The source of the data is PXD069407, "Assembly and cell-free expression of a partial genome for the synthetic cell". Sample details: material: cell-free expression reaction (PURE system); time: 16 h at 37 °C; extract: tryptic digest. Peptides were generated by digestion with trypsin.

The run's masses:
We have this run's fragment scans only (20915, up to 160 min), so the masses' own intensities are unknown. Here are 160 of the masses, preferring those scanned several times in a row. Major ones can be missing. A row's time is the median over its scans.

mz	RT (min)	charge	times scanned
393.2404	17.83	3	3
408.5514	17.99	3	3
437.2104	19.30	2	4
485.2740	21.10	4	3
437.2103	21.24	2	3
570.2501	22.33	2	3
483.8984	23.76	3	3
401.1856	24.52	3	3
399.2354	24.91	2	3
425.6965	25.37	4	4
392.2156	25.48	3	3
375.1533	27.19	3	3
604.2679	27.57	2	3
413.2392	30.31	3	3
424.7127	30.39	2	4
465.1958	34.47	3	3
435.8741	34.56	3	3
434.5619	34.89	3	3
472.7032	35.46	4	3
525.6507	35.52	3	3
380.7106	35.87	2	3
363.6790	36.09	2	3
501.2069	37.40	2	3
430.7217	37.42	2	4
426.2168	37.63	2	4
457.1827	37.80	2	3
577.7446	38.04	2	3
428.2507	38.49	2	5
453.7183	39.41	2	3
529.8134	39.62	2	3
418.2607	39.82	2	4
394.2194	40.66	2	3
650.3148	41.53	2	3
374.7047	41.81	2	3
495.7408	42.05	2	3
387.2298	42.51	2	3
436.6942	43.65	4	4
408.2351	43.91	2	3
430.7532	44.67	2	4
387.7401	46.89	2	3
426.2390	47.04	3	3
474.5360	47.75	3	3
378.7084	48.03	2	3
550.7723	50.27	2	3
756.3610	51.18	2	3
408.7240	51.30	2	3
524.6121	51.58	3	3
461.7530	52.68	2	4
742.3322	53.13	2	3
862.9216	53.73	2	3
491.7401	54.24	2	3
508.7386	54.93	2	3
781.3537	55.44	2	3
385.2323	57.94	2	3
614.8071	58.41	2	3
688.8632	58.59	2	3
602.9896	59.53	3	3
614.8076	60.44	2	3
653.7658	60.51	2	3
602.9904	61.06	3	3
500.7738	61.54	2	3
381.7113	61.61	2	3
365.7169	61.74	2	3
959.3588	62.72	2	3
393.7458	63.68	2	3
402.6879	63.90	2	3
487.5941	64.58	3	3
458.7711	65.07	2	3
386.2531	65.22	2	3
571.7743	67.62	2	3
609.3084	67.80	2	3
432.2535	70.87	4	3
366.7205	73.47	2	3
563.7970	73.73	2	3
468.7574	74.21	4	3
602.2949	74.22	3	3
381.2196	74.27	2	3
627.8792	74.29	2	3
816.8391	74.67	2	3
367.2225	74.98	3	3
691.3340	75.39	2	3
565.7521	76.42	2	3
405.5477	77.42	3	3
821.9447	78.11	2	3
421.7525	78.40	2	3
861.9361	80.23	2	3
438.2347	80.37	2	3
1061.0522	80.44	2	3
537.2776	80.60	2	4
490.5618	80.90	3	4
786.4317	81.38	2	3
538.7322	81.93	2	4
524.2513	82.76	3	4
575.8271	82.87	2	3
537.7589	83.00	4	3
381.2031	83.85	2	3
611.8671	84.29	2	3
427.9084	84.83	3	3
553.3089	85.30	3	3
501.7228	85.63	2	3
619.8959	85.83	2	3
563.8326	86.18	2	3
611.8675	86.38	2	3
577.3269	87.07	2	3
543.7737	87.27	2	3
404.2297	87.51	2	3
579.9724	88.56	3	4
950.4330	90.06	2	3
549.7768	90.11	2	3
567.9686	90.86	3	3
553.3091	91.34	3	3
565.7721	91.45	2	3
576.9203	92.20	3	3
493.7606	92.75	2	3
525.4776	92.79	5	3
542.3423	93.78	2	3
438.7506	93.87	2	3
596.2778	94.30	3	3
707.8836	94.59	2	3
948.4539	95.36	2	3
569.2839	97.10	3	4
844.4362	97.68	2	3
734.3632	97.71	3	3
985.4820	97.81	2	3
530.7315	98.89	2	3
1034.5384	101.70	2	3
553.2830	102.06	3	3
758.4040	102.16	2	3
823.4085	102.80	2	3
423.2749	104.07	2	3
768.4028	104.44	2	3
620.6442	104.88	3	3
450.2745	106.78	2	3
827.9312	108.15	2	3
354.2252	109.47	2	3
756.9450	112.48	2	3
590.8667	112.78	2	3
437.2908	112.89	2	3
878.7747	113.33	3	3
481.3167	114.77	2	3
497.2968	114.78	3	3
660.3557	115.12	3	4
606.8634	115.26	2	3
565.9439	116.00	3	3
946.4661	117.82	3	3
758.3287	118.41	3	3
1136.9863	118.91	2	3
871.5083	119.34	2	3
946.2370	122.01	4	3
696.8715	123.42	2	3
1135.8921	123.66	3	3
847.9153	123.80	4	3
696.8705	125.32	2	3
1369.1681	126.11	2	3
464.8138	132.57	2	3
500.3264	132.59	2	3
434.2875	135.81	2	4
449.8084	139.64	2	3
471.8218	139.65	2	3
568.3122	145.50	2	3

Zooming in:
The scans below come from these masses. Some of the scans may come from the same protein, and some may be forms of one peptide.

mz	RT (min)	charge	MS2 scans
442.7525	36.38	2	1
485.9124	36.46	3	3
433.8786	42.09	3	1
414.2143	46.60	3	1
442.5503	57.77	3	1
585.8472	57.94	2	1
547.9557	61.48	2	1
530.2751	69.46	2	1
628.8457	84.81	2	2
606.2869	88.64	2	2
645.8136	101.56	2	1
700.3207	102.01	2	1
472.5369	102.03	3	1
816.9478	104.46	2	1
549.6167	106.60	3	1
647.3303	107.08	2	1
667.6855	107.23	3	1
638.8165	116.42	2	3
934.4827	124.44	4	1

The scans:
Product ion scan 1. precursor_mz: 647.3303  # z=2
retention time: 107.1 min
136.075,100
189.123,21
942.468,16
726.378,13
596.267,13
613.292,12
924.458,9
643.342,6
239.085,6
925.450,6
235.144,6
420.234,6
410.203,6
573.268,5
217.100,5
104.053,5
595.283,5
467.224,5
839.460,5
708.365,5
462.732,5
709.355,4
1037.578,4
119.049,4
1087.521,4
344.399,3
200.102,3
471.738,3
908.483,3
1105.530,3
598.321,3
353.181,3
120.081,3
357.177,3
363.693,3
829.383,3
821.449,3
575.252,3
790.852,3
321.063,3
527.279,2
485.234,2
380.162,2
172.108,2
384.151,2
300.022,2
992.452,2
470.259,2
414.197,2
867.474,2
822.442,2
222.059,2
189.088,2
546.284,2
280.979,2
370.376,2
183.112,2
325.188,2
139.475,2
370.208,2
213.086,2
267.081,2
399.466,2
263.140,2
Peak assignments: imm(Y) (136.075), y2 (189.123), b10 (942.468), b8 (726.378), b7-NH3 (596.267), b7 (613.292), internal-CY-CO (239.085), b10-NH3 (925.450), internal-YV-CO (235.144), b5-NH3 (410.203), internal-IC (217.100), b7-H2O (595.283), b6-NH3 (467.224), b9 (839.460), b8-H2O (708.365), b8-NH3 (709.355), b11-H2O (1087.521), b2 (200.102), b11 (1105.530), b4-NH3 (353.181), internal-LGGE (357.177), b9-H2O (821.449), internal-ICY (380.162), a2 (172.108), b4 (370.208), internal-CY (267.081), internal-YV (263.140)
Putative peptide: QAGLGGEIICYVA, firm
Protein: Small ribosomal subunit protein uS8 (rpsH, P0A7W9, Escherichia coli)

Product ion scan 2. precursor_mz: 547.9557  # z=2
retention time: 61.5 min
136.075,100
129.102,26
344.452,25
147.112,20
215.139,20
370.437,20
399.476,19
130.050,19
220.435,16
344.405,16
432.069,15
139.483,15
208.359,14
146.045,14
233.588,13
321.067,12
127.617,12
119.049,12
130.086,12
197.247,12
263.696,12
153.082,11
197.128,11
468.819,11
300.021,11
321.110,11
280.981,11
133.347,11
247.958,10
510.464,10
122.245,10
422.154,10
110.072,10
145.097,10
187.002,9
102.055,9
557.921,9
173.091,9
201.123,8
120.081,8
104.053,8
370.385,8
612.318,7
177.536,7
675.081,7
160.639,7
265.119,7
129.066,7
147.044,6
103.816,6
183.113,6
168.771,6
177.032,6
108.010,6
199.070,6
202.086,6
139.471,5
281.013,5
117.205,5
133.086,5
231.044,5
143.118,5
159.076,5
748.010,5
Peak assignments: no assignments
Putative peptide: not identified

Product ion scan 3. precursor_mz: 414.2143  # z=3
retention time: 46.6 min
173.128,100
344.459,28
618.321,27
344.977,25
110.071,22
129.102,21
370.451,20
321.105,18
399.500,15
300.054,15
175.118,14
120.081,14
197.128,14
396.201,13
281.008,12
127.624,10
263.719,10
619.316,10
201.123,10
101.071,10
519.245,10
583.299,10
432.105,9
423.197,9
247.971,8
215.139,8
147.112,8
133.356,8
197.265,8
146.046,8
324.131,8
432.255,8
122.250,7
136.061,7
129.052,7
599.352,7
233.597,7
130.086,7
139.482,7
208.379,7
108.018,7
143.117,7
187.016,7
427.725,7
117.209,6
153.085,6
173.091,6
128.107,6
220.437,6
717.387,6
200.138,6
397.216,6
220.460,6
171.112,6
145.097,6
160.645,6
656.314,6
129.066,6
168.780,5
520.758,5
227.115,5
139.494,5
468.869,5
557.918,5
Peak assignments: a2 (173.128), y5 (618.321), imm(H) (110.071), y1 (175.118), b2 (201.123), imm(Q) (101.071), y4 (519.245), internal-ADHV (423.197), internal-ADH (324.131), y7++ (427.725), y6 (717.387), y9++ (520.758)
Putative peptide: SIADHVVQESR, good
Protein: Ribosomal silencing factor RsfS (rsfS, P0AAT6, Escherichia coli)

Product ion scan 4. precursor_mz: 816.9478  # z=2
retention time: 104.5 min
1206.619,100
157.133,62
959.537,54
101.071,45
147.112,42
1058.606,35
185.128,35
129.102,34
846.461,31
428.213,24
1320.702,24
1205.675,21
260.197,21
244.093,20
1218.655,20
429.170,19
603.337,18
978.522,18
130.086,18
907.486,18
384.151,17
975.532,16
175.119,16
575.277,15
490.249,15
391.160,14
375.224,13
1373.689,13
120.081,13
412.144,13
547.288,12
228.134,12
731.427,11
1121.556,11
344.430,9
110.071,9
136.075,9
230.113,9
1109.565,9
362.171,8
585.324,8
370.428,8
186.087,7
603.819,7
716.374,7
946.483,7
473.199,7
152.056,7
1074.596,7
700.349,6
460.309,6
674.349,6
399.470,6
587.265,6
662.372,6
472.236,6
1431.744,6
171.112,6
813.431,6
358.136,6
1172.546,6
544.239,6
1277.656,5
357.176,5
Peak assignments: a2 (157.133), y8 (959.537), imm(Q) (101.071), y1 (147.112), y9 (1058.606), b2 (185.128), y1-H2O (129.102), y7 (846.461), b4 (428.213), y11 (1320.702), y10 (1205.675), y2 (260.197), internal-QD (244.093), y5 (603.337), y1-NH3 (130.086), b5 (575.277), y4 (490.249), internal-QDF (391.160), y3 (375.224), b12 (1373.689), imm(F) (120.081), a5 (547.288), y6 (731.427), internal-DFV (362.171), y5-H2O (585.324), y12-NH3++ (716.374), b6 (674.349), y4-H2O (472.236), y12-NH3 (1431.744), internal-LQD (357.176)
Putative peptide: ALQDFVIDKIDDLK, firm
Protein: Ribosomal silencing factor RsfS (rsfS, P0AAT6, Escherichia coli)

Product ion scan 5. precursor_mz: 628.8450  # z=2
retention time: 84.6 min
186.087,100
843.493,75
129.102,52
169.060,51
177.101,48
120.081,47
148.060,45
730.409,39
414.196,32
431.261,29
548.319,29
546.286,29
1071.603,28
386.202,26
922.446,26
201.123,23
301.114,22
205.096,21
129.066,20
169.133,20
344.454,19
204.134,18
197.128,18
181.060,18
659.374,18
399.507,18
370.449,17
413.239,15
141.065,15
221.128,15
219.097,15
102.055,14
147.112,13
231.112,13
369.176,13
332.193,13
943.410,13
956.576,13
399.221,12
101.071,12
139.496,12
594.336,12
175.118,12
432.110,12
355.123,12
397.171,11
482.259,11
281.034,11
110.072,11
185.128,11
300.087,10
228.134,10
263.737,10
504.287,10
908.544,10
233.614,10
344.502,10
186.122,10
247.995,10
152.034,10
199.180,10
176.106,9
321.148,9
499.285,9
Peak assignments: b2 (186.087), y8 (843.493), y1-H2O (129.102), b2-NH3 (169.060), y7 (730.409), b4 (414.196), y4 (431.261), y5 (546.286), y10 (1071.603), a4 (386.202), b3 (301.114), y2 (204.134), y6 (659.374), internal-DIIA (413.239), y1 (147.112), y3 (332.193), y9 (956.576), internal-ALDV (399.221), imm(Q) (101.071), b4-NH3 (397.171), y2-H2O (186.122)
Putative peptide: GQDIIALDVQGK, firm
Protein: Ribosomal silencing factor RsfS (rsfS, P0AAT6, Escherichia coli)

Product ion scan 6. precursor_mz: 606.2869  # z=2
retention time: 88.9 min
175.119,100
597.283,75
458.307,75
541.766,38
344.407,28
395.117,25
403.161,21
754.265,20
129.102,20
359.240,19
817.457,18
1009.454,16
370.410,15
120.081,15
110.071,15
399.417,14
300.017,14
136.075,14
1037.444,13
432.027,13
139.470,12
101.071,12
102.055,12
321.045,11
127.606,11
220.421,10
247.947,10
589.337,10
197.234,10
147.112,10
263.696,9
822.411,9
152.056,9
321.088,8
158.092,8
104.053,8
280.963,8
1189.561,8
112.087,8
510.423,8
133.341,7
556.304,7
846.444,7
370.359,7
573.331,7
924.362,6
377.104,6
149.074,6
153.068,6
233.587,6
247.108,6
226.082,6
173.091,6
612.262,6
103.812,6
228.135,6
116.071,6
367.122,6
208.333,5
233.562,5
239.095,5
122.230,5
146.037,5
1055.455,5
Peak assignments: y1 (175.119), p-H2O++ (597.283), y4 (458.307), y9++ (541.766), b3 (395.117), b6 (754.265), y3 (359.240), y7 (817.457), imm(F) (120.081), a1 (102.055), y1-NH3 (158.092), imm(R-NH3) (112.087), y5-NH3 (556.304), y5 (573.331), b8 (924.362), b3-H2O (377.104), b2-H2O (226.082), a3 (367.122)
Putative peptide: ENEPFDVALR, carrying a sodium ion in place of a proton (+21.982 Da) at an undetermined site, good
Protein: Small ribosomal subunit protein bS21 (rpsU, P68681, Escherichia coli)

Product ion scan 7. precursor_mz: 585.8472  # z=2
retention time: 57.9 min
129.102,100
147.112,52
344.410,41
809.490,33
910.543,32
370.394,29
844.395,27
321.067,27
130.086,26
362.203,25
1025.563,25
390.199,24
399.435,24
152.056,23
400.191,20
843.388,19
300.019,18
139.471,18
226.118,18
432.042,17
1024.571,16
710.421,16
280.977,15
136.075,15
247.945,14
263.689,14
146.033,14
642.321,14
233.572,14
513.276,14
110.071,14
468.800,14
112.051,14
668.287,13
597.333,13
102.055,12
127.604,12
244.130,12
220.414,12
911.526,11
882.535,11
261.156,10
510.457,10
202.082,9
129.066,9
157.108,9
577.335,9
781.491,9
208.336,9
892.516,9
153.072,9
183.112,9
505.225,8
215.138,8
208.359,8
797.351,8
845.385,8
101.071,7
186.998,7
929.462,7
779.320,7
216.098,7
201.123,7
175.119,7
Peak assignments: y1-H2O (129.102), y1 (147.112), b7 (809.490), b8 (910.543), y1-NH3 (130.086), y3 (362.203), b9 (1024.571), b6 (710.421), b5 (597.333), imm(E) (102.055), y2-NH3 (244.130), a8 (882.535), y2 (261.156), p-NH3++ (577.335), a7 (781.491), b8-H2O (892.516)
Putative peptide: RPEITLVTNK, firm
Protein: Cell division protein FtsZ (ftsZ, P0A9A8, Escherichia coli)
Probable co-eluting peptide: RQDIESNLQYDAGDK [z=3] - y4 (390.199), b3 (400.191), y5 (505.225), b4 (513.276), b5 (642.321), y6 (668.287)

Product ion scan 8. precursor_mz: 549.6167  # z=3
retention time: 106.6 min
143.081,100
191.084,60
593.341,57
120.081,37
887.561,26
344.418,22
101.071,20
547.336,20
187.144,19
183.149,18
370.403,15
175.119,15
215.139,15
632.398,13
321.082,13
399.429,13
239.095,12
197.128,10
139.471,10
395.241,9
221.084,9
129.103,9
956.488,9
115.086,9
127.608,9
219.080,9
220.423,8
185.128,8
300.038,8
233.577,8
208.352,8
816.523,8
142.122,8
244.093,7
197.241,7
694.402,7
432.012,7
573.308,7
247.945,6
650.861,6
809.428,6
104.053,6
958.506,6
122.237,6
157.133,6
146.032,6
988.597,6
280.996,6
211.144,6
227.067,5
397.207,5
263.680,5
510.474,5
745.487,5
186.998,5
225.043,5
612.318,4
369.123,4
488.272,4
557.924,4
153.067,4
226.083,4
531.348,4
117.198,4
Peak assignments: a2 (191.084), y10++ (593.341), imm(Q) (101.071), y1 (175.119), y6++ (395.241), b2 (219.080), y11++ (650.861), imm(M) (104.053), y8-NH3 (958.506), internal-DPIA (397.207), y8++ (488.272)
Putative peptide: SMQDPIADMLTRIR, good
Protein: Small ribosomal subunit protein uS8 (rpsH, P0A7W9, Escherichia coli)

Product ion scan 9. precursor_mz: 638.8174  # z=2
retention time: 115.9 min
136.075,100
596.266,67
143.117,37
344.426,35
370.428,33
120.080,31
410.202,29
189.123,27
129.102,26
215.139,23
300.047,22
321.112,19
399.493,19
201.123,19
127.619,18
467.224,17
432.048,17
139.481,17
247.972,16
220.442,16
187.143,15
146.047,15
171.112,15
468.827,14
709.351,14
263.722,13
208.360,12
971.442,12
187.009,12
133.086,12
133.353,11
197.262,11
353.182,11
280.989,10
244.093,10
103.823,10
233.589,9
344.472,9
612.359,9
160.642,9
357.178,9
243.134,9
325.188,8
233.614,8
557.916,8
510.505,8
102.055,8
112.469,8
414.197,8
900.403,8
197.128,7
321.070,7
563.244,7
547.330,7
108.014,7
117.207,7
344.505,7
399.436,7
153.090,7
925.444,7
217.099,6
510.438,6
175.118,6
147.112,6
Compared with scan 1, the neutral mass is about 17.03 Da lighter. Recurring here: scan 1's y2. Moved by the same mass: that scan's b4 to 353.182, b7 to 596.266, b8 to 709.351, b10 to 925.444.
Peak assignments: imm(Y) (136.075), b7 (596.266), b5 (410.202), y2 (189.123), b6 (467.224), y2-H2O (171.112), b8 (709.351), b4 (353.182), internal-GGE (244.093), internal-LGGE (357.178), a4 (325.188), imm(E) (102.055), b10 (925.444)
Putative peptide: (pyro)-QAGLGGEIICYVA, firm
Protein: Small ribosomal subunit protein uS8 (rpsH, P0A7W9, Escherichia coli)

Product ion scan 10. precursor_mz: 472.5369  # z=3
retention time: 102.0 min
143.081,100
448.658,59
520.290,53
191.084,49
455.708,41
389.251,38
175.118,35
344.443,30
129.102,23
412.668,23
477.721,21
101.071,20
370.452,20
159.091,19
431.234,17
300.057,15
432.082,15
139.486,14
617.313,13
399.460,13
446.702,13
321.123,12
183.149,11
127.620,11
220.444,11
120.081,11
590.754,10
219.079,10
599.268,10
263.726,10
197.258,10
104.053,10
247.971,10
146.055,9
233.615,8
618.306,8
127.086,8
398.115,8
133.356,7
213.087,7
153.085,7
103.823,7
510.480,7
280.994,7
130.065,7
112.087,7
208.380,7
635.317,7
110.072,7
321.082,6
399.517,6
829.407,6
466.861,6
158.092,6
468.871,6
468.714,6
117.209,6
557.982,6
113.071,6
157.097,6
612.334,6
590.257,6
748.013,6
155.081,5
Peak assignments: y4 (520.290), a2 (191.084), y3 (389.251), y1 (175.118), imm(Q) (101.071), y5-H2O (617.313), y10-NH3++ (590.754), b2 (219.079), y10++ (599.268), imm(M) (104.053), imm(R-NH3) (112.087), y5 (635.317), p-NH3+++ (466.861), y1-NH3 (158.092), y10-H2O++ (590.257)
Putative peptide: SMQDPIADMLTR, carrying a calcium ion in place of two protons (+37.947 Da) at an undetermined site, tentative
Protein: Small ribosomal subunit protein uS8 (rpsH, P0A7W9, Escherichia coli), if the peptide is right

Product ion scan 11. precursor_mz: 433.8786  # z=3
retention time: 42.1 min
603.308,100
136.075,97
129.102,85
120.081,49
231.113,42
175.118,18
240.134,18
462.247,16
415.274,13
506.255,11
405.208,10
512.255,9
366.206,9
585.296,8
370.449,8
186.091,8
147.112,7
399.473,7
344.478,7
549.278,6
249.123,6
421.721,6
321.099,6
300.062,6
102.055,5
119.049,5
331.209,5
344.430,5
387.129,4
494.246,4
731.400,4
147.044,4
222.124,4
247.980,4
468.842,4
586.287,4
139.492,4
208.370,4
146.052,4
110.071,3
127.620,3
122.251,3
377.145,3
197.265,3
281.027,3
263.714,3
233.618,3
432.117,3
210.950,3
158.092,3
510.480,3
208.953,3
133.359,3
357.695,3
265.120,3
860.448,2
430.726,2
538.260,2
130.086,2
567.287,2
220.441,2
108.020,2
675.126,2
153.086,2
Peak assignments: y5 (603.308), imm(Y) (136.075), imm(F) (120.081), y1 (175.118), y4 (506.255), y3 (405.208), y8++ (512.255), y6++ (366.206), y5-H2O (585.296), a2 (249.123), y7-H2O++ (421.721), a1 (102.055), y6 (731.400), y5-NH3 (586.287), y1-NH3 (158.092), y6-NH3++ (357.695), y7 (860.448), y7++ (430.726)
Putative peptide: EFYEKPTTER, firm
Protein: Small ribosomal subunit protein bS21 (rpsU, P68681, Escherichia coli)

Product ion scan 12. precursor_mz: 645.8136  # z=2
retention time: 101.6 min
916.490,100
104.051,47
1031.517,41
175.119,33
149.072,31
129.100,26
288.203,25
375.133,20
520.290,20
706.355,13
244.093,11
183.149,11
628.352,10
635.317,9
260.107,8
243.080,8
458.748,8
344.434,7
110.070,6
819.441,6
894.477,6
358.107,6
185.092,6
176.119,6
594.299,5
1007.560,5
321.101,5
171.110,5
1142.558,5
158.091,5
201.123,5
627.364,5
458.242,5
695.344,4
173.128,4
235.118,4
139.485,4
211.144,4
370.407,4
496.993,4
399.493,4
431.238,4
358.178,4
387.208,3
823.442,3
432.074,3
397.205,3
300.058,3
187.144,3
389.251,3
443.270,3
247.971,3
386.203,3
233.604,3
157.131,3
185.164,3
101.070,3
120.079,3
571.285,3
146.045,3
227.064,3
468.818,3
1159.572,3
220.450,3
Peak assignments: y8 (916.490), imm(M) (104.051), y9 (1031.517), y1 (175.119), b3 (375.133), y4 (520.290), y6 (706.355), internal-QD (244.093), internal-PI-CO (183.149), y5 (635.317), b2 (260.107), b2-NH3 (243.080), y8++ (458.748), y7 (819.441), b3-NH3 (358.107), y10-NH3 (1142.558), y1-NH3 (158.091), internal-PI (211.144), internal-DPIA (397.205), y3 (389.251), imm(Q) (101.070), y10-H2O++ (571.285), y10 (1159.572)
Putative peptide: MQDPIADMLTR, firm
Protein: Small ribosomal subunit protein uS8 (rpsH, P0A7W9, Escherichia coli)

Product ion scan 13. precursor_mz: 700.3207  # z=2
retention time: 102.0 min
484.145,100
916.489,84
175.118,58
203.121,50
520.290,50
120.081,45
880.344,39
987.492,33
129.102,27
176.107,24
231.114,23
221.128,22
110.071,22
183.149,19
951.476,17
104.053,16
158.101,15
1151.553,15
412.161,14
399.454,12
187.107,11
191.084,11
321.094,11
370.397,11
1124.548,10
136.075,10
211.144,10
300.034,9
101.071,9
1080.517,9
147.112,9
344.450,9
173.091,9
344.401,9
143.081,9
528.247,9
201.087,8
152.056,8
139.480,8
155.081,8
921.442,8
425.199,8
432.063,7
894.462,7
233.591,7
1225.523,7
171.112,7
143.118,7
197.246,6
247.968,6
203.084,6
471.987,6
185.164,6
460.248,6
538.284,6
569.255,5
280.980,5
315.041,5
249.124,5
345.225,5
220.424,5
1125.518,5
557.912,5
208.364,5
Peak assignments: no assignments
Putative peptide: none found

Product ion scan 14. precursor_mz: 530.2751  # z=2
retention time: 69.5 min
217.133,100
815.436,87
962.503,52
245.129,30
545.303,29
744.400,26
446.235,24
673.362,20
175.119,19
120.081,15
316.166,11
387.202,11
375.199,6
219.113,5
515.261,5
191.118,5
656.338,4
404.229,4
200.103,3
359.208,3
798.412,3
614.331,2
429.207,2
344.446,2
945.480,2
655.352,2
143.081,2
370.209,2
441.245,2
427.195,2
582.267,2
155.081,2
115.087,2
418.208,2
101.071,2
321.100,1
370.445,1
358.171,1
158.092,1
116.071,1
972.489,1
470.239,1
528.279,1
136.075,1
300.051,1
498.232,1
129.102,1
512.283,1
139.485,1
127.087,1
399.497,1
Peak assignments: no assignments
Putative peptide: none found

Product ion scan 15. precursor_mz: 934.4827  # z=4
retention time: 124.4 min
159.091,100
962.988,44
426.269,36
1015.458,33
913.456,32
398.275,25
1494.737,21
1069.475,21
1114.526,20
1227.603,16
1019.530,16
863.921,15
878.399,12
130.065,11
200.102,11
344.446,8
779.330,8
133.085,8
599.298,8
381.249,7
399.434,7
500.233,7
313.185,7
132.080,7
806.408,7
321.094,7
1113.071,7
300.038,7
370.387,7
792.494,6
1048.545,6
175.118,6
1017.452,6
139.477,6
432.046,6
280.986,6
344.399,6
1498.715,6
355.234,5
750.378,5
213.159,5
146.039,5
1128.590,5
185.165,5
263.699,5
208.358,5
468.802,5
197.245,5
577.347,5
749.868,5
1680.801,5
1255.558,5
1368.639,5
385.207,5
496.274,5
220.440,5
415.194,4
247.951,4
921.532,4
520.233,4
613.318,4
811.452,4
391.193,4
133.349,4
Peak assignments: imm(W) (159.091), y17++ (962.988), b5 (426.269), y8 (1015.458), y16++ (913.456), a5 (398.275), b16 (1494.737), y9 (1114.526), y10 (1227.603), y18++ (1019.530), y15++ (863.921), y7 (878.399), b3 (200.102), y6 (779.330), internal-GLLP (381.249), b4 (313.185), y14++ (806.408), b9 (792.494), y1 (175.118), y13 (1498.715), internal-AGLL (355.234), internal-IV (213.159), internal-IV-CO (185.165), y13++ (749.868), internal-VDLG (385.207), internal-PLGVE (496.274), b10 (921.532), y4 (520.233), y3 (391.193)
Putative peptide: AAGLLPLGVEGENSADW(ox)IVVDLGDVIVHVMQEESR picked at isotope +1, good
Protein: Ribosomal silencing factor RsfS (rsfS, P0AAT6, Escherichia coli)

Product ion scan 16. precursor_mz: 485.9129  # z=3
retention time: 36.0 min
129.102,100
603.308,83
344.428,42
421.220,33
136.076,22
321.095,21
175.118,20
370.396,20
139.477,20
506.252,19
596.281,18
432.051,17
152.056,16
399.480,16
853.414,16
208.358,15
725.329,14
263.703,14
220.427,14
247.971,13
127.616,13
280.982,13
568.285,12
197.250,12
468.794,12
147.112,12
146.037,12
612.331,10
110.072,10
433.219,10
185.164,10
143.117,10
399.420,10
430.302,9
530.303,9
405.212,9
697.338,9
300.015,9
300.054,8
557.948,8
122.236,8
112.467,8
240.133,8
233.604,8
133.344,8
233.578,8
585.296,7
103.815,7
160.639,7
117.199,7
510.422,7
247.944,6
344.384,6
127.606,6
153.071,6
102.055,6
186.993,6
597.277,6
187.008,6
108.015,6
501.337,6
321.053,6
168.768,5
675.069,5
Relative to scan 11, this peptide measures about 156.10 Da heavier. Recurring here: that scan's y1, y3, y4 and y5.
Peak assignments: y5 (603.308), imm(Y) (136.076), y1 (175.118), y4 (506.252), b4 (596.281), b6 (853.414), b5 (725.329), b9-NH3++ (568.285), b3 (433.219), y3 (405.212), y5-H2O (585.296), imm(E) (102.055)
Putative peptide: REFYEKPTTER, firm
Protein: Small ribosomal subunit protein bS21 (rpsU, P68681, Escherichia coli)

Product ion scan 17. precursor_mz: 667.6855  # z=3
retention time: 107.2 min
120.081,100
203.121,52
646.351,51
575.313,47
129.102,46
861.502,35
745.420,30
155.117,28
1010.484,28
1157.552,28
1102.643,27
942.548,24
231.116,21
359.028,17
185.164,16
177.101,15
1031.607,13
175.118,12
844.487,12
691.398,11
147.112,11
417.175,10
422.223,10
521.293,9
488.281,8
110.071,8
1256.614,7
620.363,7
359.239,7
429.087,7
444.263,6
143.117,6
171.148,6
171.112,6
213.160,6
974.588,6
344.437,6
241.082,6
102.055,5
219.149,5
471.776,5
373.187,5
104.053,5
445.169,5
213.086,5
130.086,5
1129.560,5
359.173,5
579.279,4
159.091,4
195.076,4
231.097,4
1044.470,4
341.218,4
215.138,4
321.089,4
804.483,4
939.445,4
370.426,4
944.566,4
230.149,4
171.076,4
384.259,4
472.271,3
Peak assignments: imm(F) (120.081), y6 (646.351), y5 (575.313), y7 (745.420), b9 (1010.484), b10 (1157.552), a2 (185.164), y1 (175.118), y8 (844.487), y4 (488.281), imm(H) (110.071), b11 (1256.614), y3 (359.239), internal-VA-CO (143.117), internal-VA (171.112), b2 (213.160), imm(E) (102.055), imm(M) (104.053), a10 (1129.560), b10++ (579.279), imm(W) (159.091), b8 (939.445)
Putative peptide: LVWNHMTGAFVVASELAR, firm
Protein: Antigen 43 (flu, P39180, Escherichia coli)
Probable co-eluting peptide: VMAGLGIAVVSTSK [z=2] - y1 (147.112), b2 (231.116), b4 (359.173), y4 (422.223), y5 (521.293), y6 (620.363), y7 (691.398), y8 (804.483), y9 (861.502), y10 (974.588), y11 (1031.607), y12 (1102.643)

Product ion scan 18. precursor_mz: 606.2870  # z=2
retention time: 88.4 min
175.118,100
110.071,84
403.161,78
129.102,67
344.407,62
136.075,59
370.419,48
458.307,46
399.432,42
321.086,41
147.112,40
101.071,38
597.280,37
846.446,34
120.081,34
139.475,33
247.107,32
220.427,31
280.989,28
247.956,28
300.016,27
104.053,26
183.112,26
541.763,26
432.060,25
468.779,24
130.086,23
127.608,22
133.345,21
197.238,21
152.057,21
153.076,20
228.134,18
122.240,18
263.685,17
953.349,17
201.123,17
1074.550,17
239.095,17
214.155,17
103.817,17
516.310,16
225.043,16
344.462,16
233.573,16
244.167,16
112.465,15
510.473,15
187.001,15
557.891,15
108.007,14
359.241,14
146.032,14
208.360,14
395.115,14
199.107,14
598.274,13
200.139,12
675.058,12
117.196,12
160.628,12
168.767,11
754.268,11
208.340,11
Peak assignments: y1 (175.118), y4 (458.307), p-H2O++ (597.280), imm(F) (120.081), y3 (359.241), b3 (395.115), b6 (754.268)
Putative peptide: ENEPFDVALR + a sodium ion in place of a proton (+21.982 Da) (site open), speculative
Protein: Small ribosomal subunit protein bS21 (rpsU, P68681, Escherichia coli), if the peptide is right

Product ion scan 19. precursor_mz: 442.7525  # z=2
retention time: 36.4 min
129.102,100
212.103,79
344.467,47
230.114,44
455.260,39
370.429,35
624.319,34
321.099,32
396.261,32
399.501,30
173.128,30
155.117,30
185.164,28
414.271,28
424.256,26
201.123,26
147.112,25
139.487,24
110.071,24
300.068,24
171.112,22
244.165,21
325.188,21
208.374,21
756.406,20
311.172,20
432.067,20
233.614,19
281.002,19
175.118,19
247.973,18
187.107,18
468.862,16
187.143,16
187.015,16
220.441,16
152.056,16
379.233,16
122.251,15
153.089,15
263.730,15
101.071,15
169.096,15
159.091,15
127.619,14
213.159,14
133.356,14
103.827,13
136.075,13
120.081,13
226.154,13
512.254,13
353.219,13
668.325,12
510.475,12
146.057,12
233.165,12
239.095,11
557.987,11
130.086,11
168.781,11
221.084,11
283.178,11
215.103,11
Peak assignments: y1-H2O (129.102), b6-NH3 (624.319), y1 (147.112), y2 (244.165), y7 (756.406), b2-NH3 (169.096), y2-H2O (226.154), y1-NH3 (130.086), b3 (283.178)
Putative peptide: KGPNIMPK, tentative
Protein: L-carnitine CoA-transferase (caiB, Q8XA32, Escherichia coli), if the peptide is right

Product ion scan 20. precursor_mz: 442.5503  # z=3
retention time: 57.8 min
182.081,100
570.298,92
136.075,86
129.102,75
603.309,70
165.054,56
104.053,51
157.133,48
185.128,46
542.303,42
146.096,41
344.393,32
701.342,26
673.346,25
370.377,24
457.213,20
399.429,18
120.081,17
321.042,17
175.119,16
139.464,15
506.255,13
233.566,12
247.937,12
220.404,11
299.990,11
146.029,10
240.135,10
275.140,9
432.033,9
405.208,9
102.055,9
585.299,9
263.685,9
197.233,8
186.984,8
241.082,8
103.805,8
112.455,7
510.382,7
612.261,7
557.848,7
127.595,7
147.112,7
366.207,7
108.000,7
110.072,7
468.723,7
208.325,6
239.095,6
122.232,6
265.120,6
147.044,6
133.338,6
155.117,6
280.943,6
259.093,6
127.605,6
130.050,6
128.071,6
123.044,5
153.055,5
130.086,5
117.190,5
Relative to scan 11, this peptide measures about 26.02 Da heavier. Shared peaks include that scan's y1, y3, y4, y5 and y6++.
Peak assignments: imm(Y) (136.075), y5 (603.309), imm(F) (120.081), y1 (175.119), y4 (506.255), a2 (275.140), y3 (405.208), imm(E) (102.055), y5-H2O (585.299), y6++ (366.207), a1 (128.071)
Putative peptide: (+26)-EFYEKPTTER, tentative
Protein: Small ribosomal subunit protein bS21 (rpsU, P68681, Escherichia coli), if the peptide is right

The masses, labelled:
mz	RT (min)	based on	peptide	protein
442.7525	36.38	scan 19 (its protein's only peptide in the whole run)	KGPNIMPK (uncertain)	caiB, if the peptide is right (rests on one peptide)
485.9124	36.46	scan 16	REFYEKPTTER	rpsU
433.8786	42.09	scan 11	EFYEKPTTER	rpsU
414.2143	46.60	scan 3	SIADHVVQESR	rsfS
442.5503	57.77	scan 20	(+26)-EFYEKPTTER (uncertain)	rpsU, if the peptide is right
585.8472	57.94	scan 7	RPEITLVTNK	ftsZ
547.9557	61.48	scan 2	unlabelled	-
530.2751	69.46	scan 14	unlabelled	-
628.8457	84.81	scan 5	GQDIIALDVQGK	rsfS
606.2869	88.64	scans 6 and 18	ENEPFDVALR with a sodium ion in place of a proton (+21.982 Da); the site is not settled	rpsU
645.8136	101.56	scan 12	MQDPIADMLTR	rpsH
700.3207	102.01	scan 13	unlabelled	-
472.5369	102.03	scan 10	SMQDPIADMLTR with a calcium ion in place of two protons (+37.947 Da); the site is not settled (only a guess)	rpsH, if the peptide is right
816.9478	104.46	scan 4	ALQDFVIDKIDDLK	rsfS
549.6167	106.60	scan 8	SMQDPIADMLTRIR	rpsH
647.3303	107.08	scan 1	QAGLGGEIICYVA	rpsH
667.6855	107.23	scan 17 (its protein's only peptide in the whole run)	LVWNHMTGAFVVASELAR	flu (rests on one peptide)
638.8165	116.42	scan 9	(pyro)-QAGLGGEIICYVA	rpsH
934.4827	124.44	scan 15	AAGLLPLGVEGENSADW(ox)IVVDLGDVIVHVMQEESR picked at isotope +1	rsfS

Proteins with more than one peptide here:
- Scans 1, 8, 9 and 12: 3 peptides of Small ribosomal subunit protein uS8 (rpsH, P0A7W9, Escherichia coli). These scans cover residues 2-15 and 118-130 of its 130 residues. Scan 10 may belong here too.
- Scans 3, 4, 5 and 15: 4 peptides of Ribosomal silencing factor RsfS (rsfS, P0AAT6, Escherichia coli). These scans cover residues 5-30 and 50-95 of its 105 residues.
- Scans 6, 11 and 16: 3 peptides of Small ribosomal subunit protein bS21 (rpsU, P68681, Escherichia coli). These scans cover residues 8-17 and 35-45 of its 71 residues. Scans 18 and 20 may belong here too.